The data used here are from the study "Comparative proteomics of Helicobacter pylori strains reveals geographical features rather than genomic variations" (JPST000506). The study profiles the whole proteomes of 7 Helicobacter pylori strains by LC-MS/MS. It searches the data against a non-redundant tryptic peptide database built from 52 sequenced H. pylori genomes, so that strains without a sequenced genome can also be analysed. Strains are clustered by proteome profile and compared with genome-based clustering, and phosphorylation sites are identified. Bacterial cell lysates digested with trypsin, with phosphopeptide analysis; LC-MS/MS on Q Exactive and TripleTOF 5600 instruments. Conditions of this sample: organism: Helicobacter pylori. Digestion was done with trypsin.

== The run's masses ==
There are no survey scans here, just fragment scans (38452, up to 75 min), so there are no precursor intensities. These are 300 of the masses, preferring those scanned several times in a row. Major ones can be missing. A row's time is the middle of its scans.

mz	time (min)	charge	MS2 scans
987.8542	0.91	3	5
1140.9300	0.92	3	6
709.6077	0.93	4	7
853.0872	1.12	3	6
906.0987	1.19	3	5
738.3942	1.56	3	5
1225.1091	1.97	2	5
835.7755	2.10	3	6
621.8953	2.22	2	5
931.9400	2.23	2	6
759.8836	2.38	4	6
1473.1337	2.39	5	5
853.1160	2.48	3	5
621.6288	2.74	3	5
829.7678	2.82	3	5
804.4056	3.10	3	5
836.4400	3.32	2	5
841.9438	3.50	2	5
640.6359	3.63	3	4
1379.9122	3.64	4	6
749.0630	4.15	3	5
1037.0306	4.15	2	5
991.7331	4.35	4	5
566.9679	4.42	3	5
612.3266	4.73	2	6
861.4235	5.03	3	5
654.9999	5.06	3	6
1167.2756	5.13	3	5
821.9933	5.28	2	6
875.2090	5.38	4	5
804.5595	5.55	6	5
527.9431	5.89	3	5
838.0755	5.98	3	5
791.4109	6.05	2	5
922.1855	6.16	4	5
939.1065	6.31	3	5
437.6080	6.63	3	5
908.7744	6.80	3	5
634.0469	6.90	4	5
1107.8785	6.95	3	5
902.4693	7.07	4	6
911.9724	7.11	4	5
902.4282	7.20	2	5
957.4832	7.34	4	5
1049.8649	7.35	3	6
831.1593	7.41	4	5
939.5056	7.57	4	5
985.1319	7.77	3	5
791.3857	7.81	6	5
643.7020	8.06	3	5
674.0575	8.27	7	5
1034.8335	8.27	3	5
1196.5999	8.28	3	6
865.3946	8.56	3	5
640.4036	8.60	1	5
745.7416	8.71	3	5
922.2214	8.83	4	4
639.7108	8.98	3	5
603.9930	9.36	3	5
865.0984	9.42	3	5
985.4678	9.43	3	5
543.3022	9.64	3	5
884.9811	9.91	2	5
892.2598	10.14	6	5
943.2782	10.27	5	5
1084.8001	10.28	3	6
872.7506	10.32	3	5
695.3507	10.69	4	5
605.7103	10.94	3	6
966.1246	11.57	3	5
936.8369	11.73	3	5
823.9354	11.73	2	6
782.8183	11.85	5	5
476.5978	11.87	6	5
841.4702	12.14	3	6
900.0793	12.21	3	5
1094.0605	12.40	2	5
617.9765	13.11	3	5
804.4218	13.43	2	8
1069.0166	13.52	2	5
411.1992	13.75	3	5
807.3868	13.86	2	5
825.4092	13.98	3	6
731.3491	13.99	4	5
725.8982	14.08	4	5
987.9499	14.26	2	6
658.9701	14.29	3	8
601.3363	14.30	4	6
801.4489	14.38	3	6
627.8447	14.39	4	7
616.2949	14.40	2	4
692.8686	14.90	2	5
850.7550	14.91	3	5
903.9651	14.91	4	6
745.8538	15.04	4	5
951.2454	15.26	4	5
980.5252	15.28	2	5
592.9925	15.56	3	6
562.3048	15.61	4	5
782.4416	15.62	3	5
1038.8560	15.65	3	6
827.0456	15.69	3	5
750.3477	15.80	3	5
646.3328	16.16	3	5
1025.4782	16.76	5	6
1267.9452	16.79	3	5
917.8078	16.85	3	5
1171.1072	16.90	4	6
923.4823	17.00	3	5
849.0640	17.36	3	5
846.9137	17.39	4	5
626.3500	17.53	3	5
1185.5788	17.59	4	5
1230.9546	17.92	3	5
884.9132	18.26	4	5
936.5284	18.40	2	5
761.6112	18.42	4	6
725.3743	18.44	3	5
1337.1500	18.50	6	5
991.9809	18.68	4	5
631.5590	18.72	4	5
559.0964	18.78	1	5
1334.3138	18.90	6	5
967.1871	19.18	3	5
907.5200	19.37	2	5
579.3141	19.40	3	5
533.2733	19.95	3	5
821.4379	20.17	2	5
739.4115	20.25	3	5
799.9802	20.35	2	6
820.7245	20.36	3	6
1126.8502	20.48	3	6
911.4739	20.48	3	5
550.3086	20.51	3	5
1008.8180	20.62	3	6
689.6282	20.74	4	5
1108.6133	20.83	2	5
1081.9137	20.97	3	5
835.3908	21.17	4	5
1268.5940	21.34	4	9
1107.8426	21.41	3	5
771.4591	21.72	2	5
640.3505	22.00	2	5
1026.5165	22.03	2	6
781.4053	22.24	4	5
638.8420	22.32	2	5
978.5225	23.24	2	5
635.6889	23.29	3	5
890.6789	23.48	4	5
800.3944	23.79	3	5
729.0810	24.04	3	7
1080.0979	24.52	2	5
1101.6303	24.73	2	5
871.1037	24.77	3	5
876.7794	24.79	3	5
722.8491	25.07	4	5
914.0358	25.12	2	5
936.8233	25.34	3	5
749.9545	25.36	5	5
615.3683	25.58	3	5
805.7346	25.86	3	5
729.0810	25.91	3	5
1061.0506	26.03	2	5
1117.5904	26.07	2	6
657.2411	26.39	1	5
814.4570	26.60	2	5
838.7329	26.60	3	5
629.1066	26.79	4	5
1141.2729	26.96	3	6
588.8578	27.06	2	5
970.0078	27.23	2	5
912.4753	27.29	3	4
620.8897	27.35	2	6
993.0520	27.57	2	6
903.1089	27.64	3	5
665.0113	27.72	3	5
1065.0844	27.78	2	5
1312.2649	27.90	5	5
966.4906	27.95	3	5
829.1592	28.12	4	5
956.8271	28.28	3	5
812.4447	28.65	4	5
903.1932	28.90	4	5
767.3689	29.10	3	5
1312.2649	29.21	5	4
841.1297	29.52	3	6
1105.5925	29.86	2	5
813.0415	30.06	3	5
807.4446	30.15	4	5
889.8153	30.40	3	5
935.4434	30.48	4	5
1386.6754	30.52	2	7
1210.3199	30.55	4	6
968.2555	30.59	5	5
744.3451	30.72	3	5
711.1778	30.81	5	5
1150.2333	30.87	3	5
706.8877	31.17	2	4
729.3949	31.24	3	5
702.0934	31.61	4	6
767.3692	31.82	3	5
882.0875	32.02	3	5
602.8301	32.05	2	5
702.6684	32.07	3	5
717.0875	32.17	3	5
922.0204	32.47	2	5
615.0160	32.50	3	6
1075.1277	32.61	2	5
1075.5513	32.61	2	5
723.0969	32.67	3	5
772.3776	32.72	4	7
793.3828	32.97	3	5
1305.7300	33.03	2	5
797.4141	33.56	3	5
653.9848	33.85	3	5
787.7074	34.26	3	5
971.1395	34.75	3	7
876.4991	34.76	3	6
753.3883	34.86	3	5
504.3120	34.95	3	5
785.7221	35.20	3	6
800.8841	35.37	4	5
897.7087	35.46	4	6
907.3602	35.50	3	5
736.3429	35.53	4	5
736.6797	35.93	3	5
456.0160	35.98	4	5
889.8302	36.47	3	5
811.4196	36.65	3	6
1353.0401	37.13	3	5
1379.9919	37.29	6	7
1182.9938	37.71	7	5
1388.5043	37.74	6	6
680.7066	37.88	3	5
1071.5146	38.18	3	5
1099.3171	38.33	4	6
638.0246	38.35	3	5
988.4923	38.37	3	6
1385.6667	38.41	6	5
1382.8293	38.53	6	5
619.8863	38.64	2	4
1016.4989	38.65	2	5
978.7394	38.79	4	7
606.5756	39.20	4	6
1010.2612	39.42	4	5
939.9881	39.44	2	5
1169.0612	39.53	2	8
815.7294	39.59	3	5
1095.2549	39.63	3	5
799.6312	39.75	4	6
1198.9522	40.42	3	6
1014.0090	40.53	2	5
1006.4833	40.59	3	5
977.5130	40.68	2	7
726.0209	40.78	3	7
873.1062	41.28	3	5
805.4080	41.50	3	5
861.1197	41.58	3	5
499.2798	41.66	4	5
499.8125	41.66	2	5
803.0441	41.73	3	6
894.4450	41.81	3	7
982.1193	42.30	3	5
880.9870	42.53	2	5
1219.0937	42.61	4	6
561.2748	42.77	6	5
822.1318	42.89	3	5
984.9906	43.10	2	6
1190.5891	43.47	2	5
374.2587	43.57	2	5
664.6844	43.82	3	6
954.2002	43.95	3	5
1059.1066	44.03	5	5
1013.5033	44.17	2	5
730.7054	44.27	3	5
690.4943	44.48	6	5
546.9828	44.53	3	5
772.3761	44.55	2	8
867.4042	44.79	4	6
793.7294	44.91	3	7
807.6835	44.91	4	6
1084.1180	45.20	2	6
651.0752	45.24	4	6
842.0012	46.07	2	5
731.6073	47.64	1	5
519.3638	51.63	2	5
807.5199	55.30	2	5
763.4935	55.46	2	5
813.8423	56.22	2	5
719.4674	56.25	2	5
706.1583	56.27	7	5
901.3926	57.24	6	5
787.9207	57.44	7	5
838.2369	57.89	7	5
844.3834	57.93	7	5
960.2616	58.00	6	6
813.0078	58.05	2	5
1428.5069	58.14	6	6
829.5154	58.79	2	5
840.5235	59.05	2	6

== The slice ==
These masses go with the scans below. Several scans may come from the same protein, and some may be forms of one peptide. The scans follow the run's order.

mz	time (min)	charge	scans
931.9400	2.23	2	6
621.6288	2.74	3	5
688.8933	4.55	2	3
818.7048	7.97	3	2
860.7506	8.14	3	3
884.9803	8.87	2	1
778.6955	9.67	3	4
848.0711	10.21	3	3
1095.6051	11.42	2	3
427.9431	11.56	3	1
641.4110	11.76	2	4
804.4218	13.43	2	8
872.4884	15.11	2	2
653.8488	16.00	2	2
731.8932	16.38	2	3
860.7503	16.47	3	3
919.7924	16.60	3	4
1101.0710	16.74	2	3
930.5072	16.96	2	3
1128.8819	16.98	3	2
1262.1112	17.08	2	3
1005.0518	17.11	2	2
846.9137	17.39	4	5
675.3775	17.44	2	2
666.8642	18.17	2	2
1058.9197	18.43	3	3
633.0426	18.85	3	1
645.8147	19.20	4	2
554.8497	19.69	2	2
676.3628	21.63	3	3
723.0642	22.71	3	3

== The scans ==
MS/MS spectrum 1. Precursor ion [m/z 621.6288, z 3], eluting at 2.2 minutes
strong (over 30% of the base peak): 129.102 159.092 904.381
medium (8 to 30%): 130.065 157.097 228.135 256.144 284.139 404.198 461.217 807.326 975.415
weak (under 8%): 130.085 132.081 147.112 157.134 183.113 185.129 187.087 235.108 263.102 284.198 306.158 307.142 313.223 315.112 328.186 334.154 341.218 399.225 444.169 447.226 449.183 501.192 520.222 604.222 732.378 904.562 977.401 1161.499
Likeliest peptide: GVALVDFWAPWC[+57.0215]GPC[+57.0215]K
Confidence: 99%
Source protein: Thioredoxin (trxA, P66928)
What each peak is: 129.102: a2; 130.085: y1-NH3; 147.112: y1; 157.097: b2; 157.134: int. AL-CO; 159.092: immonium W; 185.129: int. AL; 228.135: b3; 235.108: int. DF-CO; 256.144: int. PW-CO; 263.102: int. DF; 284.139: int. PW; 284.198: int. VAL; 306.158: int. FW-CO; 307.142: y2; 313.223: a4; 315.112: int. C[+57.0215]GP; 328.186: int. LVD; 334.154: int. FW; 341.218: b4; 399.225: int. ALVD; 404.198: y3; 444.169: int. PWC[+57.0215]; 449.183: int. DFW; 461.217: y4; 501.192: int. PWC[+57.0215]G; 520.222: int. DFWA; 604.222: y5-NH3; 807.326: y6; 904.381: y7; 975.415: y8; 1161.499: y9

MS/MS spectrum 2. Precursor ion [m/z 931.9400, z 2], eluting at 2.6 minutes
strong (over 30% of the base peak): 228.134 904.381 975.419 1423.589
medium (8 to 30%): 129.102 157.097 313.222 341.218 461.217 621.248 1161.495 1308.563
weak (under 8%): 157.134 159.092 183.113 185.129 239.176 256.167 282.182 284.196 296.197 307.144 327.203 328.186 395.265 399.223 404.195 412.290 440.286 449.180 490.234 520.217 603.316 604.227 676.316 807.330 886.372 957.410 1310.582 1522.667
Same neutral mass as scan 1, at another charge and at about the same time. The peaks in common include that scan's b4, y2, y3, y4, y6, y7, y8 and y9.
Likeliest peptide: GVALVDFWAPWC[+57.0215]GPC[+57.0215]K
Confidence: 99%
Source protein: Thioredoxin (trxA, P66928)
What each peak is: 129.102: a2; 157.097: b2; 157.134: int. AL-CO; 159.092: immonium W; 185.129: int. AL; 228.134: b3; 284.196: int. VAL; 307.144: y2; 313.222: a4; 328.186: int. LVD; 341.218: b4; 399.223: int. ALVD; 404.195: y3; 412.290: a5; 440.286: b5; 449.180: int. DFW; 461.217: y4; 520.217: int. DFWA; 604.227: y5-NH3; 621.248: y5; 807.330: y6; 904.381: y7; 975.419: y8; 1161.495: y9; 1308.563: y10; 1423.589: y11; 1522.667: y12

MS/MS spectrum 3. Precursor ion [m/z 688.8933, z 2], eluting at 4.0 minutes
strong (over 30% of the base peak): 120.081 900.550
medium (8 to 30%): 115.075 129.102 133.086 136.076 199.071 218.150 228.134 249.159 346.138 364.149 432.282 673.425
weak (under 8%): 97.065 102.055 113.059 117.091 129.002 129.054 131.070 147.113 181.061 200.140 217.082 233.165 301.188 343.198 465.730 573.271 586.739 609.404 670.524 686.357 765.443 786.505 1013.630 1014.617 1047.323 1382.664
Likeliest peptide: ESFLNIIQTIAK
Confidence: 99%
Source protein: Agmatine deiminase (F7218_03445, A0A7K1NZR9)
What each peak is: 102.055: a1; 120.081: immonium F; 129.102: y1-H2O; 147.113: y1; 199.071: b2-H2O; 200.140: y2-H2O; 217.082: b2; 218.150: y2; 228.134: int. LN; 343.198: int. IQT; 346.138: b3-H2O; 364.149: b3; 432.282: y4; 573.271: b5-H2O; 673.425: y6; 686.357: b6-H2O; 786.505: y7; 900.550: y8; 1013.630: y9

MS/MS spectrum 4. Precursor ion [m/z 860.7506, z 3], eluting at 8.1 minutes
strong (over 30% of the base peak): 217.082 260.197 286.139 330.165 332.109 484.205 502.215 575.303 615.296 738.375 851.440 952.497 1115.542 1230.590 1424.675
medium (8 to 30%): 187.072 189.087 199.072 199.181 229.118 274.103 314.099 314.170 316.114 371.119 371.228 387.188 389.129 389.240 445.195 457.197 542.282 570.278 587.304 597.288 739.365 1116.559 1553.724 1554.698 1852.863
Likeliest peptide: unidentified

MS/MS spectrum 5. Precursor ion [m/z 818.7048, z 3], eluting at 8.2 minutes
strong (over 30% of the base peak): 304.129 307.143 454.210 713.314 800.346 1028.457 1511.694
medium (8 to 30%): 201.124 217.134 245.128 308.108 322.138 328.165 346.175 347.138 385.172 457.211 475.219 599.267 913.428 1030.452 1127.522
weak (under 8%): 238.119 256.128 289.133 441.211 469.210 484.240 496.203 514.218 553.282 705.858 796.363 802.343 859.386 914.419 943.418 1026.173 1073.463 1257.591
Likeliest peptide: SSFFPFTEPSAEVDISC[+57.0215]VFC[+57.0215]K
Confidence: 99%
Source protein: Phenylalanine--tRNA ligase alpha subunit (pheS, P56146)
What each peak is: 201.124: int. IS; 217.134: int. FP-CO; 238.119: int. PSA-H2O; 245.128: int. FP; 256.128: int. PSA; 289.133: y2-H2O; 304.129: b3-H2O; 307.143: y2; 308.108: int. FC[+57.0215]; 322.138: b3; 328.165: int. PFT-H2O; 346.175: int. PFT; 347.138: int. SC[+57.0215]V; 385.172: int. EPSA; 441.211: a4; 454.210: y3; 469.210: b4; 475.219: int. PFTE; 484.240: int. PSAEV; 553.282: y4; 599.267: int. PSAEVD; 713.314: y5; 796.363: b7-H2O; 800.346: y6; 913.428: y7; 943.418: b8; 1028.457: y8; 1127.522: b10; 1511.694: y13

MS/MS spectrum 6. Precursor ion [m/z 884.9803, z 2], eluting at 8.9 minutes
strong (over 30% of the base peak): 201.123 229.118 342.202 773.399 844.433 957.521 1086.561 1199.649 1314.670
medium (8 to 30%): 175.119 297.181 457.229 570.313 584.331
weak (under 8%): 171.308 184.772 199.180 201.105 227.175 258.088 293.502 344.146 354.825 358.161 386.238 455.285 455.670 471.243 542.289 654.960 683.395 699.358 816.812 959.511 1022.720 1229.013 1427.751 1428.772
Likeliest peptide: DLLLDIEIAPC[+57.0215]EIVR
Confidence: 99%
Source protein: Pantothenate synthetase (panC, A0AB37V0J3)
What each peak is: 175.119: y1; 199.180: int. LL-CO; 201.123: a2; 227.175: int. LL; 229.118: b2; 258.088: int. PC[+57.0215]; 342.202: b3; 358.161: int. DIE; 455.285: b4; 471.243: int. LDIE; 570.313: b5; 683.395: b6; 773.399: y6; 844.433: y7; 957.521: y8; 1086.561: y9; 1199.649: y10; 1314.670: y11; 1427.751: y12

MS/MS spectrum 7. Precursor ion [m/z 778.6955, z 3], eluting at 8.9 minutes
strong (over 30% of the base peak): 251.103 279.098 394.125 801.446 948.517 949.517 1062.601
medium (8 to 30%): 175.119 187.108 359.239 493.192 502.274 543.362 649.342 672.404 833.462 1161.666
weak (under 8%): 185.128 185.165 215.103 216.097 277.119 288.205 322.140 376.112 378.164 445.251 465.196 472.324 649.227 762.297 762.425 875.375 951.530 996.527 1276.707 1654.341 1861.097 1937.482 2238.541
Likeliest peptide: M[+15.9949]DEQELINEGYYAIFGAAGAR
Confidence: 90%
Source protein: Aconitate hydratase B (acnB, P56418)
What each peak is: 175.119: y1; 445.251: y5; 502.274: y6; 649.342: y7; 762.297: b6; 762.425: y8; 833.462: y9; 875.375: b7; 996.527: y10
Probably co-isolated: DYDVLFEEAIALR [z=2] - 279.098: b2; 288.205: y2; 359.239: y3; 394.125: b3; 472.324: y4; 493.192: b4; 543.362: y5; 672.404: y6; 801.446: y7; 948.517: y8

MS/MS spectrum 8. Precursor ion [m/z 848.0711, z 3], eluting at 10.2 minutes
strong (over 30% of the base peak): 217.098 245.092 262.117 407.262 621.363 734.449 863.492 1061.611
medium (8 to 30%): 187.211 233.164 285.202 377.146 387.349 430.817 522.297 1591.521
Likeliest peptide: FNDM[+15.9949]AGNEEAKEEVVEIVDFLK
Confidence: 90%
Source protein: ATP-dependent zinc metalloprotease FtsH (ftsH, P71408)
What each peak is: 245.092: b2-NH3; 262.117: b2; 377.146: b3; 407.262: y3; 522.297: y4; 621.363: y5; 734.449: y6; 863.492: y7; 1061.611: y9

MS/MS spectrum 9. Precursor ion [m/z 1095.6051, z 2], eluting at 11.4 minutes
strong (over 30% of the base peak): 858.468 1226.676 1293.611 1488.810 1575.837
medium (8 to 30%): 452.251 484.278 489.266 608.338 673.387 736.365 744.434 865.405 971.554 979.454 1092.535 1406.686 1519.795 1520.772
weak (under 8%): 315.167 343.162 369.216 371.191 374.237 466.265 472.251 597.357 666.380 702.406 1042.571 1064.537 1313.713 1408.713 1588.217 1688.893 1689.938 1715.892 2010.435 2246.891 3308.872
Likeliest peptide: TLSSLLSPTEVNNLLGVSAFK
Confidence: 90%
Source protein: a variant or close relative of Vacuolating cytotoxin domain-containing protein (HG562_03850, A0AAE7P9E8)
What each peak is: 315.167: int. GVSA; 343.162: int. EVN; 371.191: b4-H2O; 452.251: y4; 484.278: b5-H2O; 597.357: b6-H2O; 608.338: y6; 702.406: b7; 1488.810: y14; 1575.837: y15; 1688.893: y16

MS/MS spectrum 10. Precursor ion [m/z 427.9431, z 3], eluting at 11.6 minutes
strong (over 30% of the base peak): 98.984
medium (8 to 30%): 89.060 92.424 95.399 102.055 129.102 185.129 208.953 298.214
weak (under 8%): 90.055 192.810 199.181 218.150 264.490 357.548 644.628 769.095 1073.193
Likeliest peptide: IALILAEILNKA
Confidence: 90%
Source protein: a variant or close relative of L-seryl-tRNA(Sec) selenium transferase (selA, A0AAW9KA92)
What each peak is: 90.055: y1; 102.055: immonium E; 185.129: b2; 218.150: y2; 298.214: b3

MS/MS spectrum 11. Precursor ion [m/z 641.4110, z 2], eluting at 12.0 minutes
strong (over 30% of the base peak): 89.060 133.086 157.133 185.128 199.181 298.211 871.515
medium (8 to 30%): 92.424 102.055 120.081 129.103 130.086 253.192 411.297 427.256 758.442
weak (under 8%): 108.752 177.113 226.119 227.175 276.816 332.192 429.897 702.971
Likeliest peptide: IALILAEILNKA
Confidence: 90%
Source protein: a variant or close relative of L-seryl-tRNA(Sec) selenium transferase (selA, A0AAW9KA92)
What each peak is: 102.055: immonium E; 157.133: a2; 185.128: b2; 199.181: int. LI-CO; 227.175: int. LI; 298.211: b3; 332.192: y3; 411.297: b4; 427.256: y8-H2O++; 758.442: y7; 871.515: y8

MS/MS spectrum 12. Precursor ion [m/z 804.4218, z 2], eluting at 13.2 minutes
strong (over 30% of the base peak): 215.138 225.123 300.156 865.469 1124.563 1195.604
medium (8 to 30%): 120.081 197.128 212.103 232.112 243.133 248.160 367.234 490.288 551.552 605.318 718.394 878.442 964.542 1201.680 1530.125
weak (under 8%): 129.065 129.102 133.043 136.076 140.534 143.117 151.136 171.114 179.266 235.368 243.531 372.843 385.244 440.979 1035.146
Likeliest peptide: ELGLAC[+57.0215]VFLDLETK
Confidence: 99%
Source protein: Uncharacterized protein HP_0274 (HP_0274, P56132)
What each peak is: 120.081: immonium F; 129.102: y1-H2O; 133.043: immonium C(cam); 143.117: int. LG-CO; 171.114: int. LG; 215.138: a2; 225.123: b2-H2O; 243.133: b2; 248.160: y2; 300.156: b3; 490.288: y4; 605.318: y5; 718.394: y6; 865.469: y7; 964.542: y8; 1124.563: y9; 1195.604: y10

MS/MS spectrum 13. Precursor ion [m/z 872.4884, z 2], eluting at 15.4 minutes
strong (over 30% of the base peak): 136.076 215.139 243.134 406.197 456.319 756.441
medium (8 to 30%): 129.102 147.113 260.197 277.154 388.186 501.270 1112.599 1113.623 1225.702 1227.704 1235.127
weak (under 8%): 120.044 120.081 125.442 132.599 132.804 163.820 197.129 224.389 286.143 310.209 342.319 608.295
Likeliest peptide: ELYLLNEINWPVIK
Confidence: 99%
Source protein: DNA repair protein RadA (radA, P56148)
What each peak is: 129.102: y1-H2O; 136.076: immonium Y; 147.113: y1; 197.129: int. PV; 215.139: a2; 243.134: b2; 260.197: y2; 277.154: int. LY; 388.186: b3-H2O; 406.197: b3; 456.319: y4; 501.270: b4-H2O; 756.441: y6; 1112.599: y9; 1225.702: y10

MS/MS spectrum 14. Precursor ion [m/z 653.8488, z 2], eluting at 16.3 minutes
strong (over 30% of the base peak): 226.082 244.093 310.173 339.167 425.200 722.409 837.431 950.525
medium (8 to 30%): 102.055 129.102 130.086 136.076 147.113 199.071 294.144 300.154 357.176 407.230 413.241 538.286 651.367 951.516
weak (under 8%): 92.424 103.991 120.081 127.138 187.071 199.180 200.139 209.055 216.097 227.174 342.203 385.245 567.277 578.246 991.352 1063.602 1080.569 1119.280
Likeliest peptide: ENLLDALLDYK
Confidence: 99%
Source protein: a variant or close relative of 3-deoxy-D-manno-octulosonic acid transferase (EGM89_06595, A0AB74KLV6)
What each peak is: 102.055: a1; 129.102: y1-H2O; 130.086: y1-NH3; 136.076: immonium Y; 147.113: y1; 187.071: int. DA; 199.180: int. LL-CO; 216.097: a2; 226.082: b2-H2O; 227.174: int. LL; 244.093: b2; 300.154: int. LDA; 310.173: y2; 339.167: b3-H2O; 342.203: int. LLD; 357.176: b3; 413.241: int. LLDA; 425.200: y3; 538.286: y4; 567.277: b5-H2O; 651.367: y5; 722.409: y6; 837.431: y7; 950.525: y8; 1063.602: y9

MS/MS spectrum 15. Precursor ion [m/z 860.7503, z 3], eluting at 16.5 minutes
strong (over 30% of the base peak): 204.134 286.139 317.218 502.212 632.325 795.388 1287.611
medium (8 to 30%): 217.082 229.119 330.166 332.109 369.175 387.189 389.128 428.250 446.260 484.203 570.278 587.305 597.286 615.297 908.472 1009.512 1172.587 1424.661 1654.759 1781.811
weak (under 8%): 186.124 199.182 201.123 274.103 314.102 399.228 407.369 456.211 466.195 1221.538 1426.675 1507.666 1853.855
Likeliest peptide: no peptide assigned

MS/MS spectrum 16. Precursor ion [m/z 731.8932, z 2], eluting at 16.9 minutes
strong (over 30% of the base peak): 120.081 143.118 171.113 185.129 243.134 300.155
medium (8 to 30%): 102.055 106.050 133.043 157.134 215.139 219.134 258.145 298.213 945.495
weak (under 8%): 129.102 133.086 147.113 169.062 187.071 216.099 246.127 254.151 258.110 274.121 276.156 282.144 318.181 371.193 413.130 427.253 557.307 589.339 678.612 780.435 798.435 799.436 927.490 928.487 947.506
Likeliest peptide: ALLEQSVGFLEGLS
Confidence: 99%
Source protein: Aminodeoxychorismate/anthranilate synthase component II (B0X64_03995, A0A2A6WNI2)
What each peak is: 102.055: immonium E; 106.050: y1; 120.081: immonium F; 143.118: int. GL-CO; 157.134: a2; 169.062: int. EG-H2O; 171.113: int. GL; 185.129: b2; 187.071: int. EG; 215.139: int. LE-CO; 216.099: int. QS; 219.134: y2; 243.134: int. LE; 258.110: int. EQ; 258.145: y3-H2O; 276.156: y3; 282.144: int. LEG-H2O; 298.213: b3; 300.155: int. LEG; 318.181: int. GFL; 371.193: int. LEQ; 427.253: b4; 798.435: b8; 927.490: b9-H2O; 928.487: b9-H2O isotope; 945.495: b9

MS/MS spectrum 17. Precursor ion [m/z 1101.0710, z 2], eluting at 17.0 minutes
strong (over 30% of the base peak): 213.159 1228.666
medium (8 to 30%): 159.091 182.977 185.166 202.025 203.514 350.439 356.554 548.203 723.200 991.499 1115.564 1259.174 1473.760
Likeliest peptide: VLITDWNMPEMNGLDLVIK
Confidence: 60%
Alternatives: something else (40%)
Source protein: Response regulator (F7218_01385, A0A0J8HCK5), if the peptide is right
What each peak is: 159.091: immonium W; 185.166: a2; 213.159: b2; 1228.666: y11; 1473.760: y13

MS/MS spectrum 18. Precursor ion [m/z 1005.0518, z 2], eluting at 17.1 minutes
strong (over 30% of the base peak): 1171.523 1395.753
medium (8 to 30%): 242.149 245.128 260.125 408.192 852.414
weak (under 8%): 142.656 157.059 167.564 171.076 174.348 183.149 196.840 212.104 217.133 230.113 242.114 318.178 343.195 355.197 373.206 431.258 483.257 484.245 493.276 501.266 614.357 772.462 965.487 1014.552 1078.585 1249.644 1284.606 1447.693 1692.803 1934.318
Likeliest peptide: LQTSAIPLSYYLDILGNK
Confidence: 90%
Source protein: Outer membrane protein (EGM89_03375, A0AB74KM56)
What each peak is: 212.104: int. QT-H2O; 230.113: int. QT; 242.114: int. TSA-H2O; 242.149: b2; 260.125: int. TSA; 318.178: y3; 343.195: b3; 373.206: int. TSAI; 431.258: y4; 483.257: b5-H2O; 484.245: b5-NH3; 501.266: b5; 614.357: b6; 772.462: y7; 1395.753: y12

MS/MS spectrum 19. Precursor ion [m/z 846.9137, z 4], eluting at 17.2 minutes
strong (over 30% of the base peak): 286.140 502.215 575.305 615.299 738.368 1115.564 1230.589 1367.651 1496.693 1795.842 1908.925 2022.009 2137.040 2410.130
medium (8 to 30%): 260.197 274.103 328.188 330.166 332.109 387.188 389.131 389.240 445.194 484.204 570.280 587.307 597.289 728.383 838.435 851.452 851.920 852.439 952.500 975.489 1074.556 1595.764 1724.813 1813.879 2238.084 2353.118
Likeliest peptide: VIDMSSGYLNLNFVEPSSEDIVHSFGVDVSK
Confidence: 60%
Alternatives: something else (40%)
Source protein: a variant or close relative of Neuraminyllactose-binding hemagglutinin (HPATCC43504_01196, A0AAD1G3T1), if the peptide is right
What each peak is: 328.188: b3; 587.307: y6-NH3; 838.435: y8; 851.920: y16++; 975.489: y9; 1074.556: y10; 1813.879: y17-H2O; 2410.130: b22

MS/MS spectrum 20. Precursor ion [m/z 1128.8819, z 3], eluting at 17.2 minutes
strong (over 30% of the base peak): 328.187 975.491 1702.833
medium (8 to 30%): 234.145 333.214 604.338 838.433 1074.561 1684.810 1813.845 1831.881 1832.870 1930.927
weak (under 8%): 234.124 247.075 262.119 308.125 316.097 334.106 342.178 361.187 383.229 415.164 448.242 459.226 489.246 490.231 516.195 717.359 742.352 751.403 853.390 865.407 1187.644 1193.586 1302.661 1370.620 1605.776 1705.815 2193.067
Likeliest peptide: VIDMSSGYLNLNFVEPSSEDIVHSFGVDVSK
Confidence: 99%
Source protein: a variant or close relative of Neuraminyllactose-binding hemagglutinin (HPATCC43504_01196, A0AAD1G3T1)
What each peak is: 234.124: int. NF-CO; 234.145: y2; 247.075: int. DM; 262.119: int. NF; 308.125: int. SGY; 316.097: int. DMS-H2O; 328.187: b3; 333.214: y3; 334.106: int. DMS; 342.178: int. NLN; 361.187: int. NFV; 448.242: y4; 459.226: b4; 489.246: int. NLNF; 490.231: int. NFVE; 516.195: int. PSSED; 604.338: y6; 751.403: y7; 838.433: y8; 975.491: y9; 1074.561: y10; 1187.644: y11; 1193.586: b11; 1302.661: y12; 1605.776: y15; 1684.810: y16-H2O; 1702.833: y16; 1813.845: y17-H2O; 1831.881: y17; 1832.870: y17 isotope; 1930.927: y18

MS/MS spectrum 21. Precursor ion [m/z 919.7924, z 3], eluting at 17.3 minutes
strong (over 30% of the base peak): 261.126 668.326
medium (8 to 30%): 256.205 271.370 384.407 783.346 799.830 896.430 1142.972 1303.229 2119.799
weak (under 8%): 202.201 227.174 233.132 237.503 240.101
Likeliest peptide: M[+15.9949]LSSLSSQIAQISNSLNALDPSSYSK
Confidence: 60%
Alternatives: something else (40%)
Source protein: Outer membrane beta-barrel protein (B0X41_06990, A0AB36KAF9), if the peptide is right
What each peak is: 233.132: a2; 261.126: b2; 668.326: y6; 783.346: y7; 896.430: y8

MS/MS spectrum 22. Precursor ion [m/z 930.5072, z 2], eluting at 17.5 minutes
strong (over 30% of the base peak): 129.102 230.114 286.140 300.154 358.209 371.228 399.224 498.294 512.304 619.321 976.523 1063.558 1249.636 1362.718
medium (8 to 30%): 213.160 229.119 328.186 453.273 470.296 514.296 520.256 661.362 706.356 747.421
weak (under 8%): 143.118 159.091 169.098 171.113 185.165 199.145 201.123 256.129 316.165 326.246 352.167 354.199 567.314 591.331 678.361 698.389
Likeliest peptide: VADLVLWSPAFFGVKPN
Confidence: 99%
Source protein: Urease subunit beta (ureB, P69996)
What each peak is: 143.118: a2; 159.091: immonium W; 169.098: int. PA; 171.113: b2; 185.165: int. LV-CO; 201.123: int. DL-CO; 213.160: int. LV; 229.119: int. DL; 230.114: y2; 256.129: int. SPA; 286.140: b3; 300.154: int. ADL; 316.165: int. PAF; 326.246: int. LVL; 328.186: int. DLV; 352.167: int. FFG; 358.209: y3; 371.228: a4; 399.224: b4; 470.296: a5; 498.294: b5; 514.296: y5; 520.256: int. PAFFG; 619.321: int. PAFFGV; 661.362: y6; 976.523: y9; 1063.558: y10; 1249.636: y11; 1362.718: y12

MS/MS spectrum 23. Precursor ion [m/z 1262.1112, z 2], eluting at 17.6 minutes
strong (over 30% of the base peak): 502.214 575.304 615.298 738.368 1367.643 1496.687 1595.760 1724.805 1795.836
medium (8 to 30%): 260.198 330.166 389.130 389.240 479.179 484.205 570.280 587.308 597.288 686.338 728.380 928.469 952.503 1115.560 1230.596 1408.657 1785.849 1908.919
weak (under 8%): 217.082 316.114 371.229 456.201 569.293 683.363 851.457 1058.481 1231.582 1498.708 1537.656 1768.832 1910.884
Likeliest peptide: LGDTDLIAEVEHDYTIYGEELK
Confidence: 99%
Source protein: Urease subunit beta (ureB, P69996)
What each peak is: 217.082: int. DT; 260.198: y2; 316.114: int. GEE; 330.166: int. TDL; 371.229: y3-H2O; 389.130: int. GDTD; 389.240: y3; 479.179: int. YGEE; 484.205: b5-H2O; 502.214: b5; 575.304: y5; 597.288: b6-H2O; 615.298: b6; 728.380: b7; 738.368: y6; 851.457: y7; 928.469: b9; 952.503: y8; 1115.560: y9; 1230.596: y10; 1367.643: y11; 1408.657: b13; 1496.687: y12; 1595.760: y13; 1724.805: y14; 1785.849: b16; 1795.836: y15; 1908.919: y16

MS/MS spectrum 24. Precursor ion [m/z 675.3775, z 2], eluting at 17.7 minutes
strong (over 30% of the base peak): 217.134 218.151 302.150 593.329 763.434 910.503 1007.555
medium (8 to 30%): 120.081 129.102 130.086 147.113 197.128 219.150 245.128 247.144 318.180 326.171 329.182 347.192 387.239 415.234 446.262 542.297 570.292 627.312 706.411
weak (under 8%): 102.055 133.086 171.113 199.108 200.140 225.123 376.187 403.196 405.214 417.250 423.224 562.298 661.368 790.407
Likeliest peptide: QITPFGIFVEAK
Confidence: 99%
Source protein: Small ribosomal subunit protein bS1 (rpsA, P56008)
What each peak is: 102.055: immonium E; 120.081: immonium F; 129.102: y1-H2O; 130.086: y1-NH3; 147.113: y1; 171.113: int. GI; 199.108: int. TP; 200.140: y2-H2O; 217.134: int. PF-CO; 218.151: y2; 219.150: int. FV-CO; 225.123: b2-NH3; 245.128: int. PF; 247.144: int. FV; 302.150: int. PFG; 318.180: int. FGI; 326.171: b3-NH3; 329.182: y3-H2O; 347.192: y3; 376.187: int. FVE; 403.196: int. TPFG; 415.234: int. PFGI; 417.250: int. GIFV; 423.224: b4-NH3; 446.262: y4; 562.298: int. PFGIF; 570.292: b5-NH3; 593.329: y5; 627.312: b6-NH3; 661.368: int. PFGIFV; 706.411: y6; 763.434: y7; 910.503: y8; 1007.555: y9

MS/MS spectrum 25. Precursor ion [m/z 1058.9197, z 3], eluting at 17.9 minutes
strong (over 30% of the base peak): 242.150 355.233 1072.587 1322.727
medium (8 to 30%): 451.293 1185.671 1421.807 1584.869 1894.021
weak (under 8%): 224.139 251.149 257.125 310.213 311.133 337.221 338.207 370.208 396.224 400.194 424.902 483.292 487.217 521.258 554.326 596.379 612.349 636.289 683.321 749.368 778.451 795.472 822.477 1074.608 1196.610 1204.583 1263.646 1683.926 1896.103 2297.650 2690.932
Likeliest peptide: QILIQQALGSNDPIVYVHLPIILDETSGK
Confidence: 90%
Source protein: a variant or close relative of GlutamylGlutaminyl-tRNA synthetase (gltX2, Q9ZLJ1)
What each peak is: 224.139: b2-H2O; 242.150: b2; 251.149: int. HL; 257.125: int. QQ; 310.213: int. PIV; 337.221: b3-H2O; 338.207: b3-NH3; 355.233: b3; 370.208: int. IQQ; 451.293: b4-NH3; 483.292: int. LIQQ; 521.258: y5; 596.379: b5; 636.289: y6; 749.368: y7; 778.451: b7-NH3; 795.472: b7; 1072.587: y10; 1185.671: y11; 1322.727: y12; 1421.807: y13; 1584.869: y14; 1683.926: y15

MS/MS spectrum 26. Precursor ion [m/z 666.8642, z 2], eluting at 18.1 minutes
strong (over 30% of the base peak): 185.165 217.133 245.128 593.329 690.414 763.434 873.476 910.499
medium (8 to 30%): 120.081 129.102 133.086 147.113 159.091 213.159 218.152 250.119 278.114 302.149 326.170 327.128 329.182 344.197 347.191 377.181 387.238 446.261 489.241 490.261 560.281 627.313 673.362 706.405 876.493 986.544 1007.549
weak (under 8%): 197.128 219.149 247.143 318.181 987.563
Against scan 24, this peptide measures about 17.03 Da lighter. Shared peaks include scan 24's y2, y3, y4, y5, y6, y7, y8 and y9.
Likeliest peptide: [-17.0265]-QITPFGIFVEAK
Confidence: 99%
Source protein: Small ribosomal subunit protein bS1 (rpsA, P56008)
What each peak is: 120.081: immonium F; 129.102: y1-H2O; 147.113: y1; 197.128: a2; 218.152: y2; 302.149: int. PFG; 318.181: int. FGI; 326.170: b3; 329.182: y3-H2O; 347.191: y3; 446.261: y4; 593.329: y5; 627.313: b6; 706.405: y6; 763.434: y7; 910.499: y8; 986.544: b9; 1007.549: y9
Probably co-isolated: NYVLVPDNVISLLAENAR [z=3] - 278.114: b2; 377.181: b3; 489.241: y4; 560.281: y5; 673.362: y6; 873.476: y8

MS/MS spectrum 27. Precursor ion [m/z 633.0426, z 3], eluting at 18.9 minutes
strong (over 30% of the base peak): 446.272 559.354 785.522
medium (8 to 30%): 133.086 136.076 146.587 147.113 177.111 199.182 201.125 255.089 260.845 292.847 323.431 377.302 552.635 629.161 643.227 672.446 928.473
Likeliest peptide: AKLEDLSGNIAILIGTLR
Confidence: 90%
Source protein: Apolipoprotein acyltransferase (AA973_00890, A0A1A9H7J0)
What each peak is: 201.125: int. LS; 446.272: y4; 559.354: y5; 672.446: y6; 785.522: y7; 928.473: b9

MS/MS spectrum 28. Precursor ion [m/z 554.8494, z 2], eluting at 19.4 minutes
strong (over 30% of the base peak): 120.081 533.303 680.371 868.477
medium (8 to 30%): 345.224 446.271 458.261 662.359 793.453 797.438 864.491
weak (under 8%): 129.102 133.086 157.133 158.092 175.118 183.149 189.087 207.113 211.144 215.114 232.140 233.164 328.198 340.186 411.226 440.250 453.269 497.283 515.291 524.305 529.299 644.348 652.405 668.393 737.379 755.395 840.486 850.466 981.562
Likeliest peptide: no confident match
Part of the spectrum fits: DTKLPLEALFSTLGR [z=3] - 175.118: y1; 232.140: y2; 345.224: y3; 446.271: y4; 458.261: b4; 533.303: y5; 680.371: y6; 793.453: y7; 797.438: b7; 864.491: y8; 868.477: b8; 981.562: b9

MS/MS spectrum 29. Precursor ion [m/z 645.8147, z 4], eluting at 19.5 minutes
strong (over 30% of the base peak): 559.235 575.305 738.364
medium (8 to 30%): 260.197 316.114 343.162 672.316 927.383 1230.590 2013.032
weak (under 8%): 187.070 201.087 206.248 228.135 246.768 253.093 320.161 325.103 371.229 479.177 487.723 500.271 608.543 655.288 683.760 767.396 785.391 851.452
Likeliest peptide: [+57.0215]-LGDTDLIAEVEHDYTIYGEELK
Confidence: 40%
Alternatives: something else (60%)
Source protein: Urease subunit beta (ureB, P69996), if the peptide is right
What each peak is: 187.070: int. GE; 201.087: int. AE; 228.135: b2; 253.093: int. HD; 260.197: y2; 316.114: int. GEE; 343.162: b3; 371.229: y3-H2O; 479.177: int. YGEE; 500.271: y4-H2O; 559.235: b5; 575.305: y5; 672.316: b6; 738.364: y6; 767.396: b7-H2O; 851.452: y7; 1230.590: y10

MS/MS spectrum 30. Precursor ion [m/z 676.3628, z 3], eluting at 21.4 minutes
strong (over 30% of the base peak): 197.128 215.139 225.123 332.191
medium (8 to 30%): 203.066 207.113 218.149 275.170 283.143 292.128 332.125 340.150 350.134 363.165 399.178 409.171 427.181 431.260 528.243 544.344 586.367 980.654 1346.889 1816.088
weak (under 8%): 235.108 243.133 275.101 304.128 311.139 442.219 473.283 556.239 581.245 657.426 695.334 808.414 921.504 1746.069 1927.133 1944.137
Likeliest peptide: DEVTHLILFQNMINALR
Confidence: 90%
Source protein: Ribonucleoside-diphosphate reductase subunit beta (nrdB, P55983)
What each peak is: 427.181: b4-H2O; 473.283: y4; 586.367: y5; 695.334: b6; 808.414: b7; 921.504: b8
Probably co-isolated: EIDSFYQAFNHPLRPLLLIVGGAK [z=4] - 218.149: y2; 243.133: b2; 275.170: y3; 332.191: y4; 431.260: y5; 544.344: y6; 657.426: y7; 980.654: y10; 1346.889: y13; 1816.088: y17

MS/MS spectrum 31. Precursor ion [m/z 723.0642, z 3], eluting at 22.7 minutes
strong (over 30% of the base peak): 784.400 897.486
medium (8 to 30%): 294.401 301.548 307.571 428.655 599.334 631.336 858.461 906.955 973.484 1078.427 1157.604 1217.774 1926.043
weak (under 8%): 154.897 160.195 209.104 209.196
Likeliest peptide: AHILEGYLIALDNIDEIVR
Confidence: 90%
Source protein: DNA gyrase subunit A (gyrA, A0A6S6PD79)
What each peak is: 209.104: b2; 631.336: y5; 784.400: b7; 858.461: y7; 897.486: b8; 973.484: y8; 1157.604: y10

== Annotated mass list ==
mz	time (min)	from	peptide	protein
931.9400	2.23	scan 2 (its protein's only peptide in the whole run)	GVALVDFWAPWC[+57.0215]GPC[+57.0215]K	trxA (rests on one peptide)
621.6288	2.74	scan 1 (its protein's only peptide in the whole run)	GVALVDFWAPWC[+57.0215]GPC[+57.0215]K	trxA (rests on one peptide)
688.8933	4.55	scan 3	ESFLNIIQTIAK	Agmatine deiminase (A0A7K1NZR9)
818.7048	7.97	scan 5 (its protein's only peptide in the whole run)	SSFFPFTEPSAEVDISC[+57.0215]VFC[+57.0215]K	pheS (rests on one peptide)
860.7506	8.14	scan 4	unknown	-
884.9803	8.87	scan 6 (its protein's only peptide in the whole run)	DLLLDIEIAPC[+57.0215]EIVR	panC (rests on one peptide)
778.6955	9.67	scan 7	M[+15.9949]DEQELINEGYYAIFGAAGAR	acnB
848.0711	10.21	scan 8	FNDM[+15.9949]AGNEEAKEEVVEIVDFLK	ftsH
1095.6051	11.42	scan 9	TLSSLLSPTEVNNLLGVSAFK	a variant or close relative of Vacuolating cytotoxin domain-containing protein (A0AAE7P9E8)
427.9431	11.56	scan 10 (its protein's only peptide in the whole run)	IALILAEILNKA	a variant or close relative of selA (rests on one peptide)
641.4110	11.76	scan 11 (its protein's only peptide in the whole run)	IALILAEILNKA	a variant or close relative of selA (rests on one peptide)
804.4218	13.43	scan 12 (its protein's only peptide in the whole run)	ELGLAC[+57.0215]VFLDLETK	HP_0274 (rests on one peptide)
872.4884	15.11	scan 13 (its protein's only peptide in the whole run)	ELYLLNEINWPVIK	radA (rests on one peptide)
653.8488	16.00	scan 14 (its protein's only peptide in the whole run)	ENLLDALLDYK	a variant or close relative of 3-deoxy-D-manno-octulosonic acid transferase (A0AB74KLV6) (rests on one peptide)
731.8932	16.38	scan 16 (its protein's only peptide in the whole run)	ALLEQSVGFLEGLS	Aminodeoxychorismate/anthranilate synthase component II (A0A2A6WNI2) (rests on one peptide)
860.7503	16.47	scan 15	unknown	-
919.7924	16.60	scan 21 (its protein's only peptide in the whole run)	M[+15.9949]LSSLSSQIAQISNSLNALDPSSYSK (uncertain)	Outer membrane beta-barrel protein (A0AB36KAF9), if the peptide is right (rests on one peptide)
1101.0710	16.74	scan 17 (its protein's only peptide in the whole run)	VLITDWNMPEMNGLDLVIK (uncertain)	Response regulator (A0A0J8HCK5), if the peptide is right (rests on one peptide)
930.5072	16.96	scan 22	VADLVLWSPAFFGVKPN	ureB
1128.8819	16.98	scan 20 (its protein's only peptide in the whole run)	VIDMSSGYLNLNFVEPSSEDIVHSFGVDVSK	a variant or close relative of Neuraminyllactose-binding hemagglutinin (A0AAD1G3T1) (rests on one peptide)
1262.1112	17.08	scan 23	LGDTDLIAEVEHDYTIYGEELK	ureB
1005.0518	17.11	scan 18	LQTSAIPLSYYLDILGNK	Outer membrane protein (A0AB74KM56)
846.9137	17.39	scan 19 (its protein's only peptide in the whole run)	VIDMSSGYLNLNFVEPSSEDIVHSFGVDVSK (uncertain)	a variant or close relative of Neuraminyllactose-binding hemagglutinin (A0AAD1G3T1), if the peptide is right (rests on one peptide)
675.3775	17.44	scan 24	QITPFGIFVEAK	rpsA
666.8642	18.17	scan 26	[-17.0265]-QITPFGIFVEAK	rpsA
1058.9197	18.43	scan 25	QILIQQALGSNDPIVYVHLPIILDETSGK	a variant or close relative of gltX2
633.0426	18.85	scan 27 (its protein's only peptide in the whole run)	AKLEDLSGNIAILIGTLR	Apolipoprotein acyltransferase (A0A1A9H7J0) (rests on one peptide)
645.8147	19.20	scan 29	[+57.0215]-LGDTDLIAEVEHDYTIYGEELK (only a guess)	ureB, if the peptide is right
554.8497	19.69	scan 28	unknown	-
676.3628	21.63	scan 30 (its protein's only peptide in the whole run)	DEVTHLILFQNMINALR	nrdB (rests on one peptide)
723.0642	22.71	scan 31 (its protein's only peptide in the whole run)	AHILEGYLIALDNIDEIVR	gyrA (rests on one peptide)

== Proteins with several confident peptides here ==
- Scans 22 and 23: 2 peptides of Urease subunit beta (ureB, P69996). These scans cover residues 23-44 and 431-447 of its 569 residues. Scan 29 may belong here too.